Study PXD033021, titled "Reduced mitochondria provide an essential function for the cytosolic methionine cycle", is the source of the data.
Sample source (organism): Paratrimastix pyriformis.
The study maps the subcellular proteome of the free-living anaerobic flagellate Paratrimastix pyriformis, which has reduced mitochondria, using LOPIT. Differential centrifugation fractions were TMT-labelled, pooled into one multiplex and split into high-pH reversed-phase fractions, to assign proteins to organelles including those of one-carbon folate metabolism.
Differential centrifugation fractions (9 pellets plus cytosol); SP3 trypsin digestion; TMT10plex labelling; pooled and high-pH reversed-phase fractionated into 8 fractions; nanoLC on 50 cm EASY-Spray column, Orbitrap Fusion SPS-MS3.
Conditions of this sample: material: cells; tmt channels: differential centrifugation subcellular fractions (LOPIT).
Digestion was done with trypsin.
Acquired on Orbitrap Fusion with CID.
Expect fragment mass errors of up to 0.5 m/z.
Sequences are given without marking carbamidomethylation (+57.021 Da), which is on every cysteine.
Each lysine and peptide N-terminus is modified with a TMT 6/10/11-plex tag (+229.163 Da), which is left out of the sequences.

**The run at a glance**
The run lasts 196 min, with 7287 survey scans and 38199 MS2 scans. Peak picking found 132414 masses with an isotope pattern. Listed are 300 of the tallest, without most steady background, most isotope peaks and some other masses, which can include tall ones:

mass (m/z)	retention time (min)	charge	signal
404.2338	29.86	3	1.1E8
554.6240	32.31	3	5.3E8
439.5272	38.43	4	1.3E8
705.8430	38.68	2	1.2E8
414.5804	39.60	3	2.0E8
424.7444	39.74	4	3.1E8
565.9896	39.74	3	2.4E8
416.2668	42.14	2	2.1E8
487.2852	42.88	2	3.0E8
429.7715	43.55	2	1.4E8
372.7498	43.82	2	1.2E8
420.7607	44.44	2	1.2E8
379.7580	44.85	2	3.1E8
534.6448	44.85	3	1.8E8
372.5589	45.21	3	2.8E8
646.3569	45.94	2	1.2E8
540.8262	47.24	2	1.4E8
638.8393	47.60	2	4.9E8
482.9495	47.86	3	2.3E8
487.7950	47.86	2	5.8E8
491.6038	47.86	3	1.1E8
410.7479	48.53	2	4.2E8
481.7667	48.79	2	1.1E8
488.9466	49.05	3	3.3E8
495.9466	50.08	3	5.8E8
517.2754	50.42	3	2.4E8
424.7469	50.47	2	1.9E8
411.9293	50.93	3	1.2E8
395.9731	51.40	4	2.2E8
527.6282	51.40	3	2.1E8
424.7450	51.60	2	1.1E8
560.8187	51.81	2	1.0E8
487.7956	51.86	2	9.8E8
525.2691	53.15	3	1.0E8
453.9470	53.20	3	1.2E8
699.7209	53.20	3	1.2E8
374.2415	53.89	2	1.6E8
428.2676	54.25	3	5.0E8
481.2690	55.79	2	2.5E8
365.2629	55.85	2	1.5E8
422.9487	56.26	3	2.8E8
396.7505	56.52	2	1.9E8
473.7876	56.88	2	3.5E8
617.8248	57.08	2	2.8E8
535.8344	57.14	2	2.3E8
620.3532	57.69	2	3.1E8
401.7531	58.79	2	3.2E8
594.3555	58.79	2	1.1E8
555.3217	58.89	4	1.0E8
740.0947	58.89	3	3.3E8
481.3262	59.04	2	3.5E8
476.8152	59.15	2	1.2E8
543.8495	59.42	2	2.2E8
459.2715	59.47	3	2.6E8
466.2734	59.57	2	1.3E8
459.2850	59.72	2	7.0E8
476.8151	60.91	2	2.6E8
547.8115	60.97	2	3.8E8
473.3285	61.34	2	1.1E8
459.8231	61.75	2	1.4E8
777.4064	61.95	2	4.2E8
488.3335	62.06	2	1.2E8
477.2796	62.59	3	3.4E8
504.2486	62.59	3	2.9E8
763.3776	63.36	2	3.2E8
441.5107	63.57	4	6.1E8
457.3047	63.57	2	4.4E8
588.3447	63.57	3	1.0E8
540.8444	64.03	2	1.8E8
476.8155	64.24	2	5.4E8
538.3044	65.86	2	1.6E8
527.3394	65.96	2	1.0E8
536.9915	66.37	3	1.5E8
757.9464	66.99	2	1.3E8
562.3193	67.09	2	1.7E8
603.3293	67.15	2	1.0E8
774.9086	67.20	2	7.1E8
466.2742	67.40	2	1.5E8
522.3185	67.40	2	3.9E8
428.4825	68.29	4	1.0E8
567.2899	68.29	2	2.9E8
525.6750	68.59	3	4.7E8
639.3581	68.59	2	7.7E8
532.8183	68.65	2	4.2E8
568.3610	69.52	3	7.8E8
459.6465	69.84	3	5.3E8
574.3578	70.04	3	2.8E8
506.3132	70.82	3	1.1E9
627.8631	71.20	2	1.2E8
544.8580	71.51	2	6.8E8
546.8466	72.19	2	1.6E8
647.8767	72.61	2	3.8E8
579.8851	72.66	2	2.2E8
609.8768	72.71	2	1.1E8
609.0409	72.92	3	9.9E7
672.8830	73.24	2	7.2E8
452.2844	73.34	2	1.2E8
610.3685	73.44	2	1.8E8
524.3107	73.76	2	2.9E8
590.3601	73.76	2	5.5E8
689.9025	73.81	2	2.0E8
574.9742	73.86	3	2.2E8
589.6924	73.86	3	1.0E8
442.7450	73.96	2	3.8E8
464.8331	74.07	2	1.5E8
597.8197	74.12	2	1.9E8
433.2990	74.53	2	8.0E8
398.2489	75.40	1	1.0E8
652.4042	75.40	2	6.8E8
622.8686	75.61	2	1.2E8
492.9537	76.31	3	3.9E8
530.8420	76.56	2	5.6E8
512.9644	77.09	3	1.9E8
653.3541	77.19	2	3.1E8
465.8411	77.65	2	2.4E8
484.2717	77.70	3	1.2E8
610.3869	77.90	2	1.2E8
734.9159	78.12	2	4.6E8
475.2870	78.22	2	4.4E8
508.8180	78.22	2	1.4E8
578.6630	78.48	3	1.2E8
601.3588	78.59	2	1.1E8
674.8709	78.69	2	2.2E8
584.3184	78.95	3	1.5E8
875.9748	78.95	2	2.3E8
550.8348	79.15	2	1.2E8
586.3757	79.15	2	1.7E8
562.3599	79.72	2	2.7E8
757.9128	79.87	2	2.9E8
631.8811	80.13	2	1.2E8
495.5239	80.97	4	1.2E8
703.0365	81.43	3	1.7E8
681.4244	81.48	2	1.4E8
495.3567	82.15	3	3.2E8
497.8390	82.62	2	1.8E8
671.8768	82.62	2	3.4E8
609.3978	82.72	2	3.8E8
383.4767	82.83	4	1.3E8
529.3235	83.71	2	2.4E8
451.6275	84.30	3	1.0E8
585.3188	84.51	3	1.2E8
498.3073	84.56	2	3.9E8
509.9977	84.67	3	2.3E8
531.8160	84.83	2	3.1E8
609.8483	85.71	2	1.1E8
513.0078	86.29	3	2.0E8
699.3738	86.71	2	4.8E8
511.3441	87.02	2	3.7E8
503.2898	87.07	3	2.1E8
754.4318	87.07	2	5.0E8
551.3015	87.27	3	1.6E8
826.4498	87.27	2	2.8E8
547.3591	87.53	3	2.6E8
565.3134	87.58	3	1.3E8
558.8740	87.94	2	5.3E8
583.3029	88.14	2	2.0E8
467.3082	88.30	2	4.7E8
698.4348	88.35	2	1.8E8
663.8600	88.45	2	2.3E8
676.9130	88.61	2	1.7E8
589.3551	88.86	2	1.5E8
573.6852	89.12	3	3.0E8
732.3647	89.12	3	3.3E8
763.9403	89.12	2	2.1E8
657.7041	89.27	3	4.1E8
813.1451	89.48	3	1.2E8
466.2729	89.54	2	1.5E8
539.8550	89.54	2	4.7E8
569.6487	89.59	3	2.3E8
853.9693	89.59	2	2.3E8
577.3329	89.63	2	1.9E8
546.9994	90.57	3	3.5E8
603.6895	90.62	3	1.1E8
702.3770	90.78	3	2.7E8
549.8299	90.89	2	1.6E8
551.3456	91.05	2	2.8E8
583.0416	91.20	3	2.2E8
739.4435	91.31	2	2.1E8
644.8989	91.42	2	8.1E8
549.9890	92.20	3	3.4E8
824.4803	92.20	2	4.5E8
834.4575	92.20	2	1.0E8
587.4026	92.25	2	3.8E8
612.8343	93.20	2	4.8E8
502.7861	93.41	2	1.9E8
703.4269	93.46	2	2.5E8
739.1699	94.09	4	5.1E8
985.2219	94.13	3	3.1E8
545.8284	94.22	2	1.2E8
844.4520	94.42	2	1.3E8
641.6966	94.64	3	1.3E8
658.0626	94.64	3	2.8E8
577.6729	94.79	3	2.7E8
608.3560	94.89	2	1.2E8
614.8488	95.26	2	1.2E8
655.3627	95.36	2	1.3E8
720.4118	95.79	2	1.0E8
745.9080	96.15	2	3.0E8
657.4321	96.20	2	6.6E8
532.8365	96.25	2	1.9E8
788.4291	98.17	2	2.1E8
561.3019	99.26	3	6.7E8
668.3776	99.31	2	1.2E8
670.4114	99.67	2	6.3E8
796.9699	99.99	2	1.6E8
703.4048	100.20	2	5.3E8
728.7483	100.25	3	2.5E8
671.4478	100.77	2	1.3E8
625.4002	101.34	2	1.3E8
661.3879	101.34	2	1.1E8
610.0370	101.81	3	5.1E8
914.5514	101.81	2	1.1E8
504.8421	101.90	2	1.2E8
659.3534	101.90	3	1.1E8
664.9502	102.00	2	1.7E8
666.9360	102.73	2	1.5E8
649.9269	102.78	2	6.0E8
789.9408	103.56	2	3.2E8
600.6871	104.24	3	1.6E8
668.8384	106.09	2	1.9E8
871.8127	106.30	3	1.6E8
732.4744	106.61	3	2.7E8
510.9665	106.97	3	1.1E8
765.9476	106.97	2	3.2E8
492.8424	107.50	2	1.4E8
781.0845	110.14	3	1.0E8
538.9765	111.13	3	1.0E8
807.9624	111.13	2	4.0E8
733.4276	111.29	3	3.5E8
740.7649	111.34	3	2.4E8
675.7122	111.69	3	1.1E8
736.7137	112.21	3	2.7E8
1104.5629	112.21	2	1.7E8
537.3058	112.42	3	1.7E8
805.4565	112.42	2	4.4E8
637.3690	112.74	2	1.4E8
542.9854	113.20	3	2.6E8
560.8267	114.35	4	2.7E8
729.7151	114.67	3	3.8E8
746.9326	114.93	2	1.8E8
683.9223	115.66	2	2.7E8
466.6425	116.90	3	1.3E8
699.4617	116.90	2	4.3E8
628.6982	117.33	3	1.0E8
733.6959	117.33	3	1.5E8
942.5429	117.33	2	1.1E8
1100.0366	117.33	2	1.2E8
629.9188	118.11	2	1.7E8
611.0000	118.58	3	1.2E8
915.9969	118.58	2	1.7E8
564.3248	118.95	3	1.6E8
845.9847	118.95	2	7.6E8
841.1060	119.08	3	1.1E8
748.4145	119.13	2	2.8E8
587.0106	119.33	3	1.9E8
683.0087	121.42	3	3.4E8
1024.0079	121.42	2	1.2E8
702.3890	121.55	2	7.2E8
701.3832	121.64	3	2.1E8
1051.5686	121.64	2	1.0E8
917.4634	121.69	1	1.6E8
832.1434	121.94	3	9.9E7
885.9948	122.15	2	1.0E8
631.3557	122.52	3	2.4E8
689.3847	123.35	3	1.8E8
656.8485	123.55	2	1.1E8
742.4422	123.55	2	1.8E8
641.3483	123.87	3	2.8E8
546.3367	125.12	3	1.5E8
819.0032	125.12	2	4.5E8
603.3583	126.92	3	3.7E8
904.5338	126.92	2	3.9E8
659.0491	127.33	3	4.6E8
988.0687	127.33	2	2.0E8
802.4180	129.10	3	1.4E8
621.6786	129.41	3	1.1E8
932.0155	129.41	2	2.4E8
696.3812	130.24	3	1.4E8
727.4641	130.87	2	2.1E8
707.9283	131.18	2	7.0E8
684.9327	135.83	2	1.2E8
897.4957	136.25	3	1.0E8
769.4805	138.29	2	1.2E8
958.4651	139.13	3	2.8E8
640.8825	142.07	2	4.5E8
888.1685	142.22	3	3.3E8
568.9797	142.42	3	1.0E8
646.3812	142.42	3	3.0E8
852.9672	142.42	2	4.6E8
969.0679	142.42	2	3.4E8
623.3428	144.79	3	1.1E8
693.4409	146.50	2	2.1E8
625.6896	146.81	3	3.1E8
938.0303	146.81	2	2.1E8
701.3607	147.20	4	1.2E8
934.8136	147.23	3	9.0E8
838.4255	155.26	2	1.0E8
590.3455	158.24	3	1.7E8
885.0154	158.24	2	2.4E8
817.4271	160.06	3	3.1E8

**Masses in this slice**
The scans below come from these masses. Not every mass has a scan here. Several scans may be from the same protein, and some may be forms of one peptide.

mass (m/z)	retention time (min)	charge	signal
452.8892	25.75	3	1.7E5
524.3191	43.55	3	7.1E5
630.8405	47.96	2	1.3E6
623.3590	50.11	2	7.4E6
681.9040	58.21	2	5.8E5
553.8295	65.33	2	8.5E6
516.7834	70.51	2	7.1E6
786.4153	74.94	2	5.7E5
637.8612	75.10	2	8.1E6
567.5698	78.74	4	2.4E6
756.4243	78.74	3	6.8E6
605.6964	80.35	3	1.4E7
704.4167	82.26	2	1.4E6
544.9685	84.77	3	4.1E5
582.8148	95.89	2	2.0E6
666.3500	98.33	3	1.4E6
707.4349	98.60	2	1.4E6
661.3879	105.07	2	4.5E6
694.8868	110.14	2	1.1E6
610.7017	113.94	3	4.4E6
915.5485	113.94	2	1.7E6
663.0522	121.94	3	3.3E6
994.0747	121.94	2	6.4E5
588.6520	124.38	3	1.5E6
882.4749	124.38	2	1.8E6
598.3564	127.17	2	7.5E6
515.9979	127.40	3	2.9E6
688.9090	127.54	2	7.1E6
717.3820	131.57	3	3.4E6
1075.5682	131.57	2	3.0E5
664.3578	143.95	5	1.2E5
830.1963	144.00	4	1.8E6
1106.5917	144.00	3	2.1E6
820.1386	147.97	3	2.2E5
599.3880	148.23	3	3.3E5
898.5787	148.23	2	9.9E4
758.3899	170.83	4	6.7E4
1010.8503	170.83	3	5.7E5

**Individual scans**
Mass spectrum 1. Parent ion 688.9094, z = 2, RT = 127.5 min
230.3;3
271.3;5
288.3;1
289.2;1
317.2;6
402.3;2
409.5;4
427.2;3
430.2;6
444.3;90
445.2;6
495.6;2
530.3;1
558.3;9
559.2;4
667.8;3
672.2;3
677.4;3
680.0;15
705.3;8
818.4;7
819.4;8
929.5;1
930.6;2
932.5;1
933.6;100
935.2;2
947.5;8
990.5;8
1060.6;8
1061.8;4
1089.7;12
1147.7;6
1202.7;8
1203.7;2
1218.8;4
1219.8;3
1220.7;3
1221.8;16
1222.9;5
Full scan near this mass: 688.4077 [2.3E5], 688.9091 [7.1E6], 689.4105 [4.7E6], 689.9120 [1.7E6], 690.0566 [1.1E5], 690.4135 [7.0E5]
Top hit: SLQFLDGVLR (0.99)
Fragment matches: y(2) = 288.3, a(1) = 289.2, b(1) = 317.2, a(2) = 402.3, y(4)-NH3 = 427.2, b(2) = 430.2, y(4) = 444.3, y(4)+i = 445.2, a(3) = 530.3, b(3) = 558.3, y(6) = 672.2, a(4) = 677.4, precursor-H2O(2+) = 680.0, b(4) = 705.3, b(5) = 818.4, y(7) = 819.4, y(8)-H2O = 929.5, b(6) = 933.6, y(8) = 947.5, b(7) = 990.5, y(9) = 1060.6, y(9)+i = 1061.8, b(8) = 1089.7, b(9) = 1202.7, b(9)+i = 1203.7

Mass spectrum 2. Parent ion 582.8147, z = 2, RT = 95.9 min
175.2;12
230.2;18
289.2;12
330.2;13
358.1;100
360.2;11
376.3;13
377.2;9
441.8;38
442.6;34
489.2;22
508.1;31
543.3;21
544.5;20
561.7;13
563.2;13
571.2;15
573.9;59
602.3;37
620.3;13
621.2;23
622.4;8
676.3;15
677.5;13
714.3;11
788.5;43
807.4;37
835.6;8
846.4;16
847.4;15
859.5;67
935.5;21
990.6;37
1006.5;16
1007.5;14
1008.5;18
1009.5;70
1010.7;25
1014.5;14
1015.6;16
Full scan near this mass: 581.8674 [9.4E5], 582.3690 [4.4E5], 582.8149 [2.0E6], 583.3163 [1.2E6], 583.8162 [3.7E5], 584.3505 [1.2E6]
Top hit: QMLWAMR (0.99)
Fragment matches: y(1) = 175.2, a(1) = 330.2, b(1) = 358.1, y(3)-NH3 = 360.2, b(2) = 489.2, y(4) = 563.2, precursor-H2O(2+) = 573.9, b(3) = 602.3, y(5) = 676.3, b(4) = 788.5, y(6) = 807.4, b(5) = 859.5, b(6) = 990.6

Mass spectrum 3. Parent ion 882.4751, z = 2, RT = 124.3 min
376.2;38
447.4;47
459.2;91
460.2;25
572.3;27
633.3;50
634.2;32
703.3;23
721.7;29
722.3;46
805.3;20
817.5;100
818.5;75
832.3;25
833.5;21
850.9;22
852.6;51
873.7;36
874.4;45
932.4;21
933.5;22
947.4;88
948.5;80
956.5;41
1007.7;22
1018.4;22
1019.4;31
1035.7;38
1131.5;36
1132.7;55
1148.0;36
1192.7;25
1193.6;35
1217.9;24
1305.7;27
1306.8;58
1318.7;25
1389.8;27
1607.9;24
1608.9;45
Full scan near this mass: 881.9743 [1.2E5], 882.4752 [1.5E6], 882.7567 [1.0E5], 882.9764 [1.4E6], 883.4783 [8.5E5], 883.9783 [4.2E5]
Top hit: NDIMEDALWAK (0.99)
Fragment matches: y(1) = 376.2, y(2) = 447.4, b(2) = 459.2, b(2)+i = 460.2, b(3) = 572.3, y(3) = 633.3, b(4) = 703.3, y(5) = 817.5, b(5) = 832.3, precursor-H2O(2+) = 873.7, precursor-NH3(2+) = 874.4, y(6) = 932.4, b(6) = 947.4, b(7) = 1018.4, b(8) = 1131.5, y(8) = 1192.7, y(9) = 1305.7

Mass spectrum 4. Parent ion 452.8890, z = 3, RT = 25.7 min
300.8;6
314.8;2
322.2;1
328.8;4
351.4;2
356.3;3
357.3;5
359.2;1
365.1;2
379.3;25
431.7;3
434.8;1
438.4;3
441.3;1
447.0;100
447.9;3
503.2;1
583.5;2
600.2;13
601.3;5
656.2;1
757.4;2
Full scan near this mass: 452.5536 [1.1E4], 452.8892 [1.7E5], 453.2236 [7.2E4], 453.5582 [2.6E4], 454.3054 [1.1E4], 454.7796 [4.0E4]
Top hit: ECHTPGEAAR (0.65)
Fragment matches: y(6)(2+) = 300.8, b(3)(2+) = 328.8, b(1) = 359.2, b(4)(2+) = 379.3, precursor-H2O(3+) = 447.0, y(5) = 503.2, y(6) = 600.2, y(6)+i = 601.3, b(3) = 656.2, b(4) = 757.4

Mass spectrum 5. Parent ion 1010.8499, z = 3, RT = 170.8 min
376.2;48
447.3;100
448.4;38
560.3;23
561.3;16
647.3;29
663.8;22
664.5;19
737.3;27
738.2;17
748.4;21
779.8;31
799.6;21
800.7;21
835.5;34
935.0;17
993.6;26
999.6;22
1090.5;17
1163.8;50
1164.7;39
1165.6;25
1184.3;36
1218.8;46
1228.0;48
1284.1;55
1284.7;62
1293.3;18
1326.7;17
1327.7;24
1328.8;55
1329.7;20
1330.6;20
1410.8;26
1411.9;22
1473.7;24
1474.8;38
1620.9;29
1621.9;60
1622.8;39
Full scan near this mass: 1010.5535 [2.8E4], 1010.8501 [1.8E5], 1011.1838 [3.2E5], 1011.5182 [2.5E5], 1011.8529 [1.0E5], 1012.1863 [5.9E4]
Top hit: NNDLLCGFYFFPYDSLSTSIAK (0.99)
Fragment matches: y(1) = 376.2, y(2) = 447.3, y(2)+i = 448.4, y(3) = 560.3, y(4) = 647.3, b(9)(2+) = 663.8, b(10)(2+) = 737.3, y(5) = 748.4, y(12)(2+) = 779.8, b(5) = 799.6, y(6) = 835.5, b(8) = 1163.8, b(8)+i = 1164.7, b(9) = 1326.7, y(11) = 1410.8, y(11)+i = 1411.9, b(10) = 1473.7, b(11) = 1620.9

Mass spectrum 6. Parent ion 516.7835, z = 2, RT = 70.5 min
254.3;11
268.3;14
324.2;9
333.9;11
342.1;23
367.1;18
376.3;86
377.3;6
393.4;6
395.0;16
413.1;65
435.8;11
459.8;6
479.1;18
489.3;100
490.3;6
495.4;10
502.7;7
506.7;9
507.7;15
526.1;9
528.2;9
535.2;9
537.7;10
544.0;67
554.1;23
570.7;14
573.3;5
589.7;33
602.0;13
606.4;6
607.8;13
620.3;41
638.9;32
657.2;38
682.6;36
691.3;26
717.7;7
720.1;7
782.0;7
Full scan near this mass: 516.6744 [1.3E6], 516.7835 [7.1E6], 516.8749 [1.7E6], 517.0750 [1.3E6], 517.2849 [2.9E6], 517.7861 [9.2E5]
Top hit: unidentified

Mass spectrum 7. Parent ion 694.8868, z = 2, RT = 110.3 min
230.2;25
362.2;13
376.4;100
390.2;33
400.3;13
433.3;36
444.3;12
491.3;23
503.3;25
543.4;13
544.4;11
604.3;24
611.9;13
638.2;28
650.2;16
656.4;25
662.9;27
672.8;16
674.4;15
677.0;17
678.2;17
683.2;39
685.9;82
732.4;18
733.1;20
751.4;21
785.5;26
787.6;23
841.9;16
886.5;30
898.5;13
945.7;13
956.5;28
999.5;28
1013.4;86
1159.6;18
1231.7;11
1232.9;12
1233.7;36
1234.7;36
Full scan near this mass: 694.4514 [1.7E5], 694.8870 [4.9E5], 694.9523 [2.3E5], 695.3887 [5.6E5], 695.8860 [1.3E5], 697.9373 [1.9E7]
Top hit: CLTFFDK (0.99)
Fragment matches: a(1) = 362.2, y(1) = 376.4, b(1) = 390.2, y(2) = 491.3, b(2) = 503.3, b(3) = 604.3, y(3) = 638.2, precursor-H2O(2+) = 685.9, b(4) = 751.4, y(4) = 785.5, y(5) = 886.5, b(5) = 898.5, y(6) = 999.5, b(6) = 1013.4

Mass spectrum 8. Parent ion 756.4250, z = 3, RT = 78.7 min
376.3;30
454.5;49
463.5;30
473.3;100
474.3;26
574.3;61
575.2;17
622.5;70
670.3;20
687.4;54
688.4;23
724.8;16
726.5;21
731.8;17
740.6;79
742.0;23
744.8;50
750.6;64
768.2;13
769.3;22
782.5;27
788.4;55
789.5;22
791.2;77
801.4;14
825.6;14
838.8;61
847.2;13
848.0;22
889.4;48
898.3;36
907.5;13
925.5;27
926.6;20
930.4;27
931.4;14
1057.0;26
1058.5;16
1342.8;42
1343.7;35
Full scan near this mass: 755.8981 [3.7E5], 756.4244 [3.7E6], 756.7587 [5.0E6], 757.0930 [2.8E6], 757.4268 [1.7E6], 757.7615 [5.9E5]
Top hit: LQAQMEQQGVHTITPK (0.99)
Fragment matches: y(1) = 376.3, y(6)(2+) = 463.5, y(2) = 473.3, y(2)+i = 474.3, y(3) = 574.3, y(3)+i = 575.2, b(9)(2+) = 622.5, b(4) = 670.3, y(4) = 687.4, y(4)+i = 688.4, b(11)-NH3(2+) or b(11)-H2O(2+) = 731.8, b(11)(2+) = 740.6, precursor-H2O(3+) = 750.6, y(5) = 788.4, y(5)+i = 789.5, b(12)(2+) = 791.2, b(5) = 801.4, b(13)(2+) = 847.2, b(14)(2+) = 898.3, y(6)-H2O = 907.5, y(6) = 925.5, y(6)+i = 926.6, b(6) = 930.4, b(6)+i = 931.4, b(7) = 1058.5, b(10) = 1342.8, b(10)+i = 1343.7

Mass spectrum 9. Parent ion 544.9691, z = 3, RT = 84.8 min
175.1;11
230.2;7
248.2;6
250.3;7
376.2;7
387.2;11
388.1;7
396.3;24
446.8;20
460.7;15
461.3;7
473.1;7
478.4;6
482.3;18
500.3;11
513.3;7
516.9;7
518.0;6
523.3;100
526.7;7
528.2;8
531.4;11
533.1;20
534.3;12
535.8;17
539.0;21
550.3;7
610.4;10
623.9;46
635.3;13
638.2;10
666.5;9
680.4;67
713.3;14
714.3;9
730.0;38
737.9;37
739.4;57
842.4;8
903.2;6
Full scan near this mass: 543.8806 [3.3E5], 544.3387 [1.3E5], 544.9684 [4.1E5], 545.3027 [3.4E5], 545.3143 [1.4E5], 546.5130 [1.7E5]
Top hit: IRYEEYYLVR (0.99)
Fragment matches: y(1) = 175.1, b(2)(2+) = 250.3, y(3) = 387.2, b(4)(2+) = 396.3, b(5)(2+) = 460.7, b(2)-NH3 = 482.3, y(4)-NH3 or b(6)-H2O(2+) = 533.1, precursor-H2O(3+) = 539.0, y(4) = 550.3, b(7)(2+) = 623.9, b(8)(2+) = 680.4, y(5) = 713.3, b(9)(2+) = 730.0, y(6) = 842.4

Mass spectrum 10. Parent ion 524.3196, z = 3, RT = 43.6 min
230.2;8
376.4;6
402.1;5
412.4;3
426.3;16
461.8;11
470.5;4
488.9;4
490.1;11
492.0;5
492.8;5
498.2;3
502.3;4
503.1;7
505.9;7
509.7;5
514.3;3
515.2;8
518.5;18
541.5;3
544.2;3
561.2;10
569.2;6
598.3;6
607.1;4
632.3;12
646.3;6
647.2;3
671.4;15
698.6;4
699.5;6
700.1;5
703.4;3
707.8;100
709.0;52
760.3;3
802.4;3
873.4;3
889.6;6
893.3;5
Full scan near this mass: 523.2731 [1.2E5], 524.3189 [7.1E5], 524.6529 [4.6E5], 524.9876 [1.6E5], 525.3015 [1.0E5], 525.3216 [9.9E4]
Top hit: SLRPQGAAANK (0.99)
Fragment matches: a(2) = 402.1, y(2) = 490.1, b(8)(2+) = 505.9, precursor-H2O(3+) = 518.5, y(3) = 561.2, b(3)-NH3 = 569.2, b(10)(2+) = 598.3, y(4) = 632.3, y(5) = 703.4, y(6) = 760.3

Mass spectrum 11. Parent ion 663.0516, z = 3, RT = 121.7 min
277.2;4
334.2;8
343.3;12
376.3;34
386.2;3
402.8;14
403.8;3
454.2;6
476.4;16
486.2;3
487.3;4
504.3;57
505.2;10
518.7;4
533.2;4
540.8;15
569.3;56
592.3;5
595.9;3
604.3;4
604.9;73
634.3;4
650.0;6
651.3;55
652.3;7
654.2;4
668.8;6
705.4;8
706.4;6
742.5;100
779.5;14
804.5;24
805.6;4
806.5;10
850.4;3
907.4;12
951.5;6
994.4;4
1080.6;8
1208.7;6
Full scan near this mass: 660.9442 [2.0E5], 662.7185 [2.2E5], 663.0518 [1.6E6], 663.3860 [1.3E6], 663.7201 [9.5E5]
Top hit: LPPPAVFEGAQFQK (0.99)
Fragment matches: b(1) = 343.3, y(1) = 376.3, b(6)(2+) = 402.8, y(6)(2+) = 454.2, b(7)(2+) = 476.4, y(2)-H2O = 486.2, y(2)-NH3 = 487.3, y(2) = 504.3, y(2)+i = 505.2, y(7)(2+) = 518.7, b(8)(2+) = 540.8, b(9)(2+) = 569.3, y(8)(2+) = 592.3, b(10)-H2O(2+) = 595.9, b(10)(2+) = 604.9, y(3) = 651.3, y(3)+i = 652.3, b(5) = 705.4, b(12)(2+) = 742.5, y(4) = 779.5, b(6) = 804.5, b(6)+i = 805.6, b(13)(2+) = 806.5, y(5) = 850.4, y(6) = 907.4, b(7) = 951.5, b(8) = 1080.6, b(10) = 1208.7

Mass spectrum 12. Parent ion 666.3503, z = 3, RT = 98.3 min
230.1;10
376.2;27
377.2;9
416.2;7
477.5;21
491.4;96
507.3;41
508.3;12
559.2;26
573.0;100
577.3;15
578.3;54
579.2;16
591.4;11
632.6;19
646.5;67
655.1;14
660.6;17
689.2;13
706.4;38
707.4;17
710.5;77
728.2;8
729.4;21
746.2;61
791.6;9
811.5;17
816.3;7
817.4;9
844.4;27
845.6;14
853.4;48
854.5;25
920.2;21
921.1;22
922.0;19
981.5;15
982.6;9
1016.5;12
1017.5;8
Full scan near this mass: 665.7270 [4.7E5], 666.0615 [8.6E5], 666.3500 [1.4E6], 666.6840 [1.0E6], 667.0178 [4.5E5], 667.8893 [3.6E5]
Top hit: WPTTEHYFQAMK (0.99)
Fragment matches: y(1) = 376.2, y(1)+i = 377.2, b(1) = 416.2, b(6)(2+) = 491.4, y(2) = 507.3, y(2)+i = 508.3, b(7)(2+) = 573.0, y(7)(2+) = 577.3, y(3) = 578.3, y(3)+i = 579.2, b(8)(2+) = 646.5, precursor-H2O(3+) = 660.6, y(4) = 706.4, y(4)+i = 707.4, b(9)(2+) = 710.5, b(10)(2+) = 746.2, y(11)(2+) = 791.6, b(11)(2+) = 811.5, a(5) = 816.3, b(5) = 844.4, b(5)+i = 845.6, y(5) = 853.4, y(5)+i = 854.5, b(6) = 981.5, b(6)+i = 982.6, y(6) = 1016.5, y(6)+i = 1017.5

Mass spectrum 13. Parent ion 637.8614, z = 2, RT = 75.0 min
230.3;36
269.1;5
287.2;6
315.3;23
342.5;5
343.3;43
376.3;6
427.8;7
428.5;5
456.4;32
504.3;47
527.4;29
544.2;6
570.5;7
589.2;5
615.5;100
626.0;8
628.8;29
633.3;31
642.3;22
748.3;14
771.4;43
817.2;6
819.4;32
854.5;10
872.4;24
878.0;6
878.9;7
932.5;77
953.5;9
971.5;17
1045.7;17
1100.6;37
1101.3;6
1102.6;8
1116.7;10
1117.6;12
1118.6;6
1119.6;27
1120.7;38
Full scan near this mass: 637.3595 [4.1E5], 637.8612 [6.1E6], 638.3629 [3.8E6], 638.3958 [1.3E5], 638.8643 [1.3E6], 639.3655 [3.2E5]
Top hit: ILADETVER (0.99)
Fragment matches: y(2)-NH3 = 287.2, a(1) = 315.3, b(1) = 343.3, b(2) = 456.4, y(4) = 504.3, b(3) = 527.4, precursor-H2O(2+) = 628.8, y(5) = 633.3, b(4) = 642.3, y(6) = 748.3, b(5) = 771.4, y(7) = 819.4, b(6)-H2O = 854.5, b(6) = 872.4, y(8) = 932.5, b(7)-H2O = 953.5, b(7) = 971.5, b(8) = 1100.6

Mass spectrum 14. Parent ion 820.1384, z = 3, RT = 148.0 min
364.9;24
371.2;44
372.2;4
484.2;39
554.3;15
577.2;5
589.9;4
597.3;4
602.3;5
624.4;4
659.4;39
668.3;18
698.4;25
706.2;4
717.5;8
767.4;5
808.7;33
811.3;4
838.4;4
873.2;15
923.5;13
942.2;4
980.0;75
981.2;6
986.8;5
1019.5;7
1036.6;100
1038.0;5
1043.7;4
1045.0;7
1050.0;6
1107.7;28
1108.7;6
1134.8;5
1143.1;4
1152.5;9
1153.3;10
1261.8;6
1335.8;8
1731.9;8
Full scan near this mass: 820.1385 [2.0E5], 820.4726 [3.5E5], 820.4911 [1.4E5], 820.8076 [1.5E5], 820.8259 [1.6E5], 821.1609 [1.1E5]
Top hit: MTDEIAELAVLSLDKPVR (0.80)
Fragment matches: y(4)(2+) = 364.9, y(3) = 371.2, y(3)+i = 372.2, b(3) = 577.2, b(9)(2+) = 602.3, b(4) = 706.2, b(13)(2+) = 808.7, b(7) = 1019.5, y(7) = 1043.7, b(15)(2+) = 1045.0, y(17)(2+) = 1050.0, b(17)(2+) = 1143.1

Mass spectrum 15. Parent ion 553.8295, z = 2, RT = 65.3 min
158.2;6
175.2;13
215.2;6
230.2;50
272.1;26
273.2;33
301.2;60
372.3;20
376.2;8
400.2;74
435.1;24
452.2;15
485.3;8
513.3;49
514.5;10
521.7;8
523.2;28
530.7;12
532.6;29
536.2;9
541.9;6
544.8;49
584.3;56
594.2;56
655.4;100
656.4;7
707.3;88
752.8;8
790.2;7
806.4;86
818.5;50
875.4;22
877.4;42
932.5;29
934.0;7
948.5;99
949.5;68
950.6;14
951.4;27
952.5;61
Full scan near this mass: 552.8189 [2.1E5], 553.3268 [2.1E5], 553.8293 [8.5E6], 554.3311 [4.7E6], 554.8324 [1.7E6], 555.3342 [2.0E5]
Top hit: AVIAAYGGR (0.90)
Fragment matches: y(1)-NH3 = 158.2, y(1) = 175.2, y(3)-NH3 = 272.1, a(1) = 273.2, b(1) = 301.2, a(2) = 372.3, b(2) = 400.2, y(4)-NH3 = 435.1, y(4) = 452.2, a(3) = 485.3, b(3) = 513.3, b(3)+i = 514.5, y(5) = 523.2, precursor-H2O(2+) = 544.8, b(4) = 584.3, y(6) = 594.2, b(5) = 655.4, b(5)+i = 656.4, y(7) = 707.3, y(8) = 806.4, b(6) = 818.5, b(7) = 875.4, b(8) = 932.5

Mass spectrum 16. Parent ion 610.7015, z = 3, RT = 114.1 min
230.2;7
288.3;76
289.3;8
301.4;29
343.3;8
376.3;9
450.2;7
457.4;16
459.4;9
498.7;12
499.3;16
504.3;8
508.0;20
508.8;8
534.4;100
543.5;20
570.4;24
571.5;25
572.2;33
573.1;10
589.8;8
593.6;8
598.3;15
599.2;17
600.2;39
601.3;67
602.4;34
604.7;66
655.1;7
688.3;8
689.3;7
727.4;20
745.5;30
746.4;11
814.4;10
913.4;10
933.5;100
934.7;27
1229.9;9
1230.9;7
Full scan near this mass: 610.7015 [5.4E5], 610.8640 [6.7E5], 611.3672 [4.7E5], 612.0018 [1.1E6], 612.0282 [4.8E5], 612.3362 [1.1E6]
Top hit: VGAIPFVTAGSPQK (0.99)
Fragment matches: y(3)(2+) or a(1) = 301.4, y(1) = 376.3, y(7)-H2O(2+) = 450.2, b(3) or b(7)(2+) = 457.4, y(7)(2+) = 459.4, y(2) = 504.3, b(8)(2+) = 508.0, b(9)-H2O(2+) = 534.4, b(9)(2+) = 543.5, b(4) = 570.4, b(10)(2+) = 572.2, y(3) = 601.3, y(3)+i = 602.4, precursor-H2O(3+) = 604.7, b(12)-H2O(2+) = 655.1, y(4) = 688.3, y(5)-H2O = 727.4, y(5) = 745.5, y(5)+i = 746.4, b(6) = 814.4, b(7) = 913.4, b(11) = 1229.9, b(11)+i = 1230.9

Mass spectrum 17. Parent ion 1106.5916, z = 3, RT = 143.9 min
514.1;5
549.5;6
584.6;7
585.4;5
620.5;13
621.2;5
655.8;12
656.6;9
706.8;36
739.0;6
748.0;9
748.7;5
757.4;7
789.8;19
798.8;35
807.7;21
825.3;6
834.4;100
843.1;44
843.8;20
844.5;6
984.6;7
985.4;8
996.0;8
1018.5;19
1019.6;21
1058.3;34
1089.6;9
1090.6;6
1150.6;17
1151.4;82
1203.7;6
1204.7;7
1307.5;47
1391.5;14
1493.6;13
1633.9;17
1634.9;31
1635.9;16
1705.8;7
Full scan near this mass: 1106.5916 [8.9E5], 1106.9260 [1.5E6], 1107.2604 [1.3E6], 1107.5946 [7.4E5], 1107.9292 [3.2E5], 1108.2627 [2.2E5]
Top hit: KAEPAAAAAATTTAPWFNAPTNPAGFTTL (0.90)
Fragment matches: b(6)(2+) = 514.1, b(7)(2+) = 549.5, b(9)(2+) = 620.5, b(10)(2+) = 655.8, b(11)(2+) = 706.8, b(12)-H2O(2+) = 748.0, b(13)(2+) = 807.7, b(14)-H2O(2+) or b(14)-NH3(2+) = 834.4, b(14)(2+) = 843.1, b(16)(2+) = 984.6, y(10) = 1018.5, b(17)(2+) = 1058.3, y(11) = 1089.6, y(11)+i = 1090.6, b(19)(2+) = 1150.6, y(12) = 1203.7, y(15) = 1633.9

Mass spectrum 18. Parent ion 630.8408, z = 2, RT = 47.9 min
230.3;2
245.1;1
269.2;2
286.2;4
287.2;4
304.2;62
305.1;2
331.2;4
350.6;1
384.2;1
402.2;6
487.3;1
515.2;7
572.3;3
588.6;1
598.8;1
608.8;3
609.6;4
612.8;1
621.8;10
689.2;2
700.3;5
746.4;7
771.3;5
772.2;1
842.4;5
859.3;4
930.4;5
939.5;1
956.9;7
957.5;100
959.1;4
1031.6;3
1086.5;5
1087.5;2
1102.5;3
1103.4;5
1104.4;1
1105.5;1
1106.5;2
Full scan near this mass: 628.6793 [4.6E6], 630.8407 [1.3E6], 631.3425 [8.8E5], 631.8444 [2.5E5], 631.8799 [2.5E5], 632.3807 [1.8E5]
Top hit: TADALANAER (0.50)
Fragment matches: y(2)-H2O = 286.2, y(2)-NH3 = 287.2, y(2) = 304.2, b(1) = 331.2, b(2) = 402.2, precursor-H2O(2+) = 621.8, y(8)-NH3 = 842.4, y(8) = 859.3, y(9) = 930.4, b(8)-H2O = 939.5, b(8) = 957.5, b(9) = 1086.5, b(9)+i = 1087.5

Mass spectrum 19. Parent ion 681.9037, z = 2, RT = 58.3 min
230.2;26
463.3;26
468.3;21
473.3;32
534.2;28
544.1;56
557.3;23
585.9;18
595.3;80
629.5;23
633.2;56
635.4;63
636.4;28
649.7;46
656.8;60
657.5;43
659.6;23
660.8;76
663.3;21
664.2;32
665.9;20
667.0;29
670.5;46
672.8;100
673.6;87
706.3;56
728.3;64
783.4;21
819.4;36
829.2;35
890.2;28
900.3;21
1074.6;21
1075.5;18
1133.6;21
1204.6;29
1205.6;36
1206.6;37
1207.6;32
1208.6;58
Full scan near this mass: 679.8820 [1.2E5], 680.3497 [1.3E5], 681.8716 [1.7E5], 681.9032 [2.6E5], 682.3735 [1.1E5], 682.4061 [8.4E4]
Top hit: NEALATASK (0.99)
Fragment matches: y(2) = 463.3, b(2) = 473.3, y(3) = 534.2, b(3) = 544.1, y(4) = 635.4, y(4)+i = 636.4, b(4) = 657.5, precursor-H2O(2+) = 672.8, y(5) = 706.3, b(5) = 728.3, y(6) = 819.4, b(6) = 829.2, y(7) = 890.2, b(7) = 900.3

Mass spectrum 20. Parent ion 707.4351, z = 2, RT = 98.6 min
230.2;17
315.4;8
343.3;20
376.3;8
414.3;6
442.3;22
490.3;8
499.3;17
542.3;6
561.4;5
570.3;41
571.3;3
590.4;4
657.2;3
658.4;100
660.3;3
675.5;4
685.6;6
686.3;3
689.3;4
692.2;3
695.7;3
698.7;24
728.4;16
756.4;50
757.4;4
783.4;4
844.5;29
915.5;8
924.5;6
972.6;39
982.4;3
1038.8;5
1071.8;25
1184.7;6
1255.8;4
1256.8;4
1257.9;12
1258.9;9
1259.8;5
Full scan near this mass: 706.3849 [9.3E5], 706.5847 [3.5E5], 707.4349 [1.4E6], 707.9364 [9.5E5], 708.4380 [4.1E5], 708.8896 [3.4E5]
Top hit: LVGAWPANK (0.99)
Fragment matches: a(1) = 315.4, b(1) = 343.3, y(1) = 376.3, a(2) = 414.3, b(2) = 442.3, y(2) = 490.3, b(3) = 499.3, a(4) = 542.3, y(3) = 561.4, b(4) = 570.3, b(4)+i = 571.3, y(4) = 658.4, precursor-H2O(2+) = 698.7, a(5) = 728.4, b(5) = 756.4, b(5)+i = 757.4, y(5) = 844.5, y(6) = 915.5, b(7) = 924.5, y(7) = 972.6, y(8) = 1071.8

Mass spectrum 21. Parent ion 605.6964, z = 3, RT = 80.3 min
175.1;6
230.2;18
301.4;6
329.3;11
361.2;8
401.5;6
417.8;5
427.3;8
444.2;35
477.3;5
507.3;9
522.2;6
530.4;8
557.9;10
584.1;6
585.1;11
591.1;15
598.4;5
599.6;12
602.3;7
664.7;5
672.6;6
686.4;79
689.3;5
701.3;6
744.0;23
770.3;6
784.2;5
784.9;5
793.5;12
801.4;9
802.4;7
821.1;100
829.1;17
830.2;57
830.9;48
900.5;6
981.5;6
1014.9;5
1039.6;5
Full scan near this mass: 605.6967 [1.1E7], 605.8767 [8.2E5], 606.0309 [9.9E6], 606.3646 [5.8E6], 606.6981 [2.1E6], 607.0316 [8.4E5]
Top hit: VGTDVTLVKPGDR (0.99)
Fragment matches: y(1) = 175.1, b(1) = 329.3, y(4) = 444.2, y(7)(2+) = 507.3, y(8)(2+) = 557.9, y(9)-H2O(2+) = 598.4, precursor-H2O(3+) = 599.6, b(4) = 602.3, b(9)(2+) = 686.4, b(5) = 701.3, y(12)(2+) = 744.0, y(5) = 801.4, b(12)(2+) = 821.1, y(6) = 900.5

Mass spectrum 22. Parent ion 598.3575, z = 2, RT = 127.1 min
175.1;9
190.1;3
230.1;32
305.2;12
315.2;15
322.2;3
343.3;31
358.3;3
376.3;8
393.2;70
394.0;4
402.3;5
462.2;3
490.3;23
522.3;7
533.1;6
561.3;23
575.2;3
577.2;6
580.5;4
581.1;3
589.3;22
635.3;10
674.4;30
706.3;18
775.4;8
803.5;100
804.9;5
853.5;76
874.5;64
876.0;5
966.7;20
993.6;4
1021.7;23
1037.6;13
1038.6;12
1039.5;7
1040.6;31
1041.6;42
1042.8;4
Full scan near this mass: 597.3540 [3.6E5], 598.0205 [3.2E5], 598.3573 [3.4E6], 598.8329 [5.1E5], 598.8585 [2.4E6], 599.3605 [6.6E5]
Top hit: LFALEAFR (0.99)
Fragment matches: y(1) = 175.1, y(2)-NH3 = 305.2, a(1) = 315.2, y(2) = 322.2, b(1) = 343.3, y(3)-NH3 = 376.3, y(3) = 393.2, a(2) = 462.2, b(2) = 490.3, y(4) = 522.3, b(3) = 561.3, precursor-H2O(2+) = 589.3, y(5) = 635.3, b(4) = 674.4, y(6) = 706.3, a(5) = 775.4, b(5) = 803.5, y(7) = 853.5, b(6) = 874.5, a(7) = 993.6, b(7) = 1021.7

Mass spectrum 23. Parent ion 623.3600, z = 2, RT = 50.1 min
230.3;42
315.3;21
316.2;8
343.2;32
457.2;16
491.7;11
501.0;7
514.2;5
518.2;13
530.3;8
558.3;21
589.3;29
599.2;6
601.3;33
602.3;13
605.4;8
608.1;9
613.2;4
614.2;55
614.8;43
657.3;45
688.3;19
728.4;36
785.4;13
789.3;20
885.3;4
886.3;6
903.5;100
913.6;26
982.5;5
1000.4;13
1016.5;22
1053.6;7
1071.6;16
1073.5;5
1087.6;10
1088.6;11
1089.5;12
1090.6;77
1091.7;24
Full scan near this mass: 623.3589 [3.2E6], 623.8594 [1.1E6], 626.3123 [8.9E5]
Top hit: INTVAGQSAR (0.99)
Fragment matches: a(1) = 315.3, b(1) = 343.2, b(2) = 457.2, y(5) = 518.2, a(3) = 530.3, b(3) = 558.3, y(6) = 589.3, precursor-H2O(2+) = 614.2, b(4) = 657.3, y(7) = 688.3, b(5) = 728.4, b(6) = 785.4, y(8) = 789.3, y(9)-H2O = 885.3, y(9)-NH3 = 886.3, y(9) = 903.5, b(7) = 913.6, b(8)-H2O = 982.5, b(8) = 1000.4, b(9)-H2O = 1053.6, b(9) = 1071.6

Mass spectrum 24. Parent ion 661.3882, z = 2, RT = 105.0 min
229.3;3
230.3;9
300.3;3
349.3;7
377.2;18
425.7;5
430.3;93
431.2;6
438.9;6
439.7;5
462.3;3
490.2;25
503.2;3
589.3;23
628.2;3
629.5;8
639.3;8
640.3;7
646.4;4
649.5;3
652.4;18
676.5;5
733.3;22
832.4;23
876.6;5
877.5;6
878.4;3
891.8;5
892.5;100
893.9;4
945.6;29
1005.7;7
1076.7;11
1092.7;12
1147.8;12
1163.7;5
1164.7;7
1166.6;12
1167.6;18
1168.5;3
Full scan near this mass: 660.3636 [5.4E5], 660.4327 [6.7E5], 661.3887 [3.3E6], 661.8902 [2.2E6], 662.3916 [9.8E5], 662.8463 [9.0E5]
Top hit: FLVSTDLAAR (0.99)
Fragment matches: a(1) = 349.3, b(1) = 377.2, y(4) = 430.3, y(4)+i = 431.2, a(2) = 462.3, b(2) = 490.2, b(3) = 589.3, y(6) = 646.4, precursor-H2O(2+) = 652.4, b(4) = 676.5, y(7) = 733.3, y(8) = 832.4, b(6) = 892.5, y(9) = 945.6, b(7) = 1005.7, b(8) = 1076.7, b(9) = 1147.8

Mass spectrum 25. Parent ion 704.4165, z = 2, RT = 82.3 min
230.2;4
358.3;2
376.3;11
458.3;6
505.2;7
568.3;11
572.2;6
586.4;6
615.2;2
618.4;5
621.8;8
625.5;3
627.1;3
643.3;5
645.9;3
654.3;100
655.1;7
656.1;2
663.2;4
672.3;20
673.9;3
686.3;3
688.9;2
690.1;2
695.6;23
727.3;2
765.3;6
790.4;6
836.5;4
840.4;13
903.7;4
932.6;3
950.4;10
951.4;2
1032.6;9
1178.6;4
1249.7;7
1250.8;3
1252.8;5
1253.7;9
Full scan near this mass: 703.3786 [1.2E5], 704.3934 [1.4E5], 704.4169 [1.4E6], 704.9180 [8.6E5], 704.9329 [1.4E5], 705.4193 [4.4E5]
Top hit: DNLAFIEK (0.80)
Fragment matches: y(1)-H2O = 358.3, y(1) = 376.3, y(2) = 505.2, b(3) = 572.2, a(4) = 615.2, y(3) = 618.4, b(4)-H2O = 625.5, b(4) = 643.3, precursor-H2O(2+) = 695.6, y(4) = 765.3, b(5) = 790.4, y(5) = 836.5, b(6) = 903.7, y(6)-NH3 = 932.6, b(7) = 1032.6

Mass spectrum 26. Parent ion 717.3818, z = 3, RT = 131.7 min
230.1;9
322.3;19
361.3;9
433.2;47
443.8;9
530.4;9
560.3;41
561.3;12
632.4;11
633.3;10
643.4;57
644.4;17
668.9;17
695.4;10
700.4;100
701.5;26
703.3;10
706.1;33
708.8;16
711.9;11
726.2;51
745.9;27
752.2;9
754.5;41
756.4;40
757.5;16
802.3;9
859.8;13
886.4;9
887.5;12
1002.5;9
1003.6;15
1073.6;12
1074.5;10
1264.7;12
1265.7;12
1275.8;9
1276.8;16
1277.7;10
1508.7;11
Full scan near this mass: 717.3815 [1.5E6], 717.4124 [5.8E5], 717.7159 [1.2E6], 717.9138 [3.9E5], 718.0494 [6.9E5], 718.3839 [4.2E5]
Top hit: AAGMPVSCFNWGPLGK (0.90)
Fragment matches: y(4)(2+) = 322.3, y(2) = 433.2, y(6)(2+) = 443.8, b(4) = 560.3, b(4)+i = 561.3, y(4) = 643.4, y(4)+i = 644.4, y(5) = 700.4, y(5)+i = 701.5, b(11)(2+) = 726.2, b(12)(2+) = 754.5, b(6) = 756.4, b(6)+i = 757.5, b(14)(2+) = 859.8, y(6) = 886.4, b(10) = 1264.7, b(10)+i = 1265.7

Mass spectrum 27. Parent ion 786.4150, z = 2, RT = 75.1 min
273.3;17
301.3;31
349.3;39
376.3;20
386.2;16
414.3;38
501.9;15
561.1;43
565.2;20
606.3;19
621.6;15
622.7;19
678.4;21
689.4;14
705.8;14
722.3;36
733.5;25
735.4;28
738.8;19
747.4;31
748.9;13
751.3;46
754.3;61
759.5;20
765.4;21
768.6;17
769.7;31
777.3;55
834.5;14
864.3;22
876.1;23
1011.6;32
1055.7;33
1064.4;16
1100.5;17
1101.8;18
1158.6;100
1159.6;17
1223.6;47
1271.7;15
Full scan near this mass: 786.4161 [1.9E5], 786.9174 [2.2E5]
Top hit: ALPLGGGSEPDSSR (0.90)
Fragment matches: a(1) = 273.3, b(1) = 301.3, y(3) = 349.3, a(2) = 386.2, b(2) = 414.3, y(5) = 561.1, y(8) = 834.5, b(9) = 1011.6, y(12) = 1158.6, y(12)+i = 1159.6, b(11) = 1223.6, y(13) = 1271.7

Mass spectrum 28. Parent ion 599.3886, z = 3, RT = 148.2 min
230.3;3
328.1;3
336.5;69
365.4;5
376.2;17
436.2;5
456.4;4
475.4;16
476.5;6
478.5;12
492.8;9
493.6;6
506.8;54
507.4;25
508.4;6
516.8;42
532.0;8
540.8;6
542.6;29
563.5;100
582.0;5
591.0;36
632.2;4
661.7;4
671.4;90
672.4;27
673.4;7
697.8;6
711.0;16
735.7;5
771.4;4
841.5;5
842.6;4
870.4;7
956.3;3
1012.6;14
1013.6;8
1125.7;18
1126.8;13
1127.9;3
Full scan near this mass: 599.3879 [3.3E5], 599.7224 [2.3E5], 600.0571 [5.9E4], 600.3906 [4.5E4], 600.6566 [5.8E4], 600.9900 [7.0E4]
Top hit: SIMAPILGLPVVK (0.99)
Fragment matches: y(4)(2+) = 336.5, y(1) = 376.2, y(2) = 475.4, y(2)+i = 476.5, b(7)(2+) = 478.5, b(8)(2+) = 506.8, b(9)(2+) = 563.5, b(11)(2+) = 661.7, y(4) = 671.4, y(4)+i = 672.4, b(12)(2+) = 711.0, y(6) = 841.5, b(8) = 1012.6, b(8)+i = 1013.6, b(9) = 1125.7, b(9)+i = 1126.8

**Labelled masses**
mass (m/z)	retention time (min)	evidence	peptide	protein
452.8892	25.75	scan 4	ECHTPGEAAR (uncertain)	6-deoxyerythronolide-B synthase EryA1 (A0ABQ8UUU9), if the peptide is right
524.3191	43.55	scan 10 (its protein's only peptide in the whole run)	SLRPQGAAANK	Uncharacterized protein (A0ABQ8URN7) (rests on one peptide)
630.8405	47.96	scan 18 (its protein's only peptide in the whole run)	TADALANAER (uncertain)	Uncharacterized protein (A0ABQ8UFE2), if the peptide is right (rests on one peptide)
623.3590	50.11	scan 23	INTVAGQSAR	6-deoxyerythronolide-B synthase EryA1 (A0ABQ8UUU9)
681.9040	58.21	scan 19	NEALATASK	Peptidase M16C associated domain-containing protein (A0ABQ8UEQ7)
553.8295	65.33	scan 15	AVIAAYGGR	-
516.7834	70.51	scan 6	no label	-
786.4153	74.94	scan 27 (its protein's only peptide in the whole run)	ALPLGGGSEPDSSR	Uncharacterized protein (A0ABQ8UQE4) (rests on one peptide)
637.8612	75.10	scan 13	ILADETVER	DEAD-box ATP-dependent RNA helicase 28 (A0ABQ8UTZ3)
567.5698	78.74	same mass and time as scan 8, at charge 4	LQAQMEQQGVHTITPK	6-deoxyerythronolide-B synthase EryA1 (A0ABQ8UUU9)
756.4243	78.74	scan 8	LQAQMEQQGVHTITPK	6-deoxyerythronolide-B synthase EryA1 (A0ABQ8UUU9)
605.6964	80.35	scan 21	VGTDVTLVKPGDR	6-deoxyerythronolide-B synthase EryA1 (A0ABQ8UUU9)
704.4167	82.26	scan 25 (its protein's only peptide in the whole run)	DNLAFIEK (uncertain)	Digestive cysteine proteinase 1 (A0ABQ8U4C3), if the peptide is right (rests on one peptide)
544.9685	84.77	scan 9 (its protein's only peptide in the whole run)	IRYEEYYLVR	Protein-S-isoprenylcysteine O-methyltransferase (A0ABQ8ULQ5) (rests on one peptide)
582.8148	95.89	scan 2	QMLWAMR	6-deoxyerythronolide-B synthase EryA1 (A0ABQ8UUU9)
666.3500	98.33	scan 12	WPTTEHYFQAMK	6-deoxyerythronolide-B synthase EryA1 (A0ABQ8UUU9)
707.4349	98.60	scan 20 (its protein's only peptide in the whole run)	LVGAWPANK	Desumoylating isopeptidase 1 (A0ABQ8UJD4) (rests on one peptide)
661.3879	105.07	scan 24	FLVSTDLAAR	DEAD-box ATP-dependent RNA helicase 28 (A0ABQ8UTZ3)
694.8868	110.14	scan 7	CLTFFDK	DEAD-box ATP-dependent RNA helicase 28 (A0ABQ8UTZ3)
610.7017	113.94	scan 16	VGAIPFVTAGSPQK	6-deoxyerythronolide-B synthase EryA1 (A0ABQ8UUU9)
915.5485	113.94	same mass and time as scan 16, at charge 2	VGAIPFVTAGSPQK	6-deoxyerythronolide-B synthase EryA1 (A0ABQ8UUU9)
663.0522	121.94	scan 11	LPPPAVFEGAQFQK	6-deoxyerythronolide-B synthase EryA1 (A0ABQ8UUU9)
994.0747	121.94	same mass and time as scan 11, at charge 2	LPPPAVFEGAQFQK	6-deoxyerythronolide-B synthase EryA1 (A0ABQ8UUU9)
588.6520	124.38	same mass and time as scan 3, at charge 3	NDIMEDALWAK	6-deoxyerythronolide-B synthase EryA1 (A0ABQ8UUU9)
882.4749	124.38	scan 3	NDIMEDALWAK	6-deoxyerythronolide-B synthase EryA1 (A0ABQ8UUU9)
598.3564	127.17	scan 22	LFALEAFR	DEAD-box ATP-dependent RNA helicase 28 (A0ABQ8UTZ3)
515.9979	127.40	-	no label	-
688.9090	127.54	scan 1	SLQFLDGVLR	6-deoxyerythronolide-B synthase EryA1 (A0ABQ8UUU9)
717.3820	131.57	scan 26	AAGMPVSCFNWGPLGK	6-deoxyerythronolide-B synthase EryA1 (A0ABQ8UUU9)
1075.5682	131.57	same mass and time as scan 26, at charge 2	AAGMPVSCFNWGPLGK	6-deoxyerythronolide-B synthase EryA1 (A0ABQ8UUU9)
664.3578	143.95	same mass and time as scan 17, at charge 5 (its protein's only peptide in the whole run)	KAEPAAAAAATTTAPWFNAPTNPAGFTTL	Uncharacterized protein (A0ABQ8U8S4) (rests on one peptide)
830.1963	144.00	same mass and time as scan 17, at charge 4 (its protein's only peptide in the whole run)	KAEPAAAAAATTTAPWFNAPTNPAGFTTL	Uncharacterized protein (A0ABQ8U8S4) (rests on one peptide)
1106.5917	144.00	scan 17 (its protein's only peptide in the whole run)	KAEPAAAAAATTTAPWFNAPTNPAGFTTL	Uncharacterized protein (A0ABQ8U8S4) (rests on one peptide)
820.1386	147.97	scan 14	MTDEIAELAVLSLDKPVR (uncertain)	DEAD-box ATP-dependent RNA helicase 28 (A0ABQ8UTZ3), if the peptide is right
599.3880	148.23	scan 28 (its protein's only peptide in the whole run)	SIMAPILGLPVVK	Multidrug resistance-associated protein (A0ABQ8ULP3) (rests on one peptide)
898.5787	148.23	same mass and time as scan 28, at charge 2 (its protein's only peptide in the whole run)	SIMAPILGLPVVK	Multidrug resistance-associated protein (A0ABQ8ULP3) (rests on one peptide)
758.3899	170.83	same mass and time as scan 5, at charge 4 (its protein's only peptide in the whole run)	NNDLLCGFYFFPYDSLSTSIAK	Hect e3 ubiquitin (A0ABQ8UT78) (rests on one peptide)
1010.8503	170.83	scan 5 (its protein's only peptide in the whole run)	NNDLLCGFYFFPYDSLSTSIAK	Hect e3 ubiquitin (A0ABQ8UT78) (rests on one peptide)

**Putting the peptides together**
- Scans 1, 2, 3, 8, 11, 12, 16, 21, 23 and 26: 10 peptides of 6-deoxyerythronolide-B synthase EryA1 (PAPYR_2110, A0ABQ8UUU9). These scans cover residues 4126-4138, 4216-4229, 4250-4259, 4398-4411, 4580-4595, 4605-4627, 4664-4673, 6098-6109 and 6147-6157 of its 6229 residues. Scan 4 may belong here too.
- Scans 7, 13, 22 and 24: 4 peptides of DEAD-box ATP-dependent RNA helicase 28 (PAPYR_582, A0ABQ8UTZ3). These scans cover residues 490-497, 511-520, 558-564 and 607-615 of its 813 residues. Scan 14 may belong here too.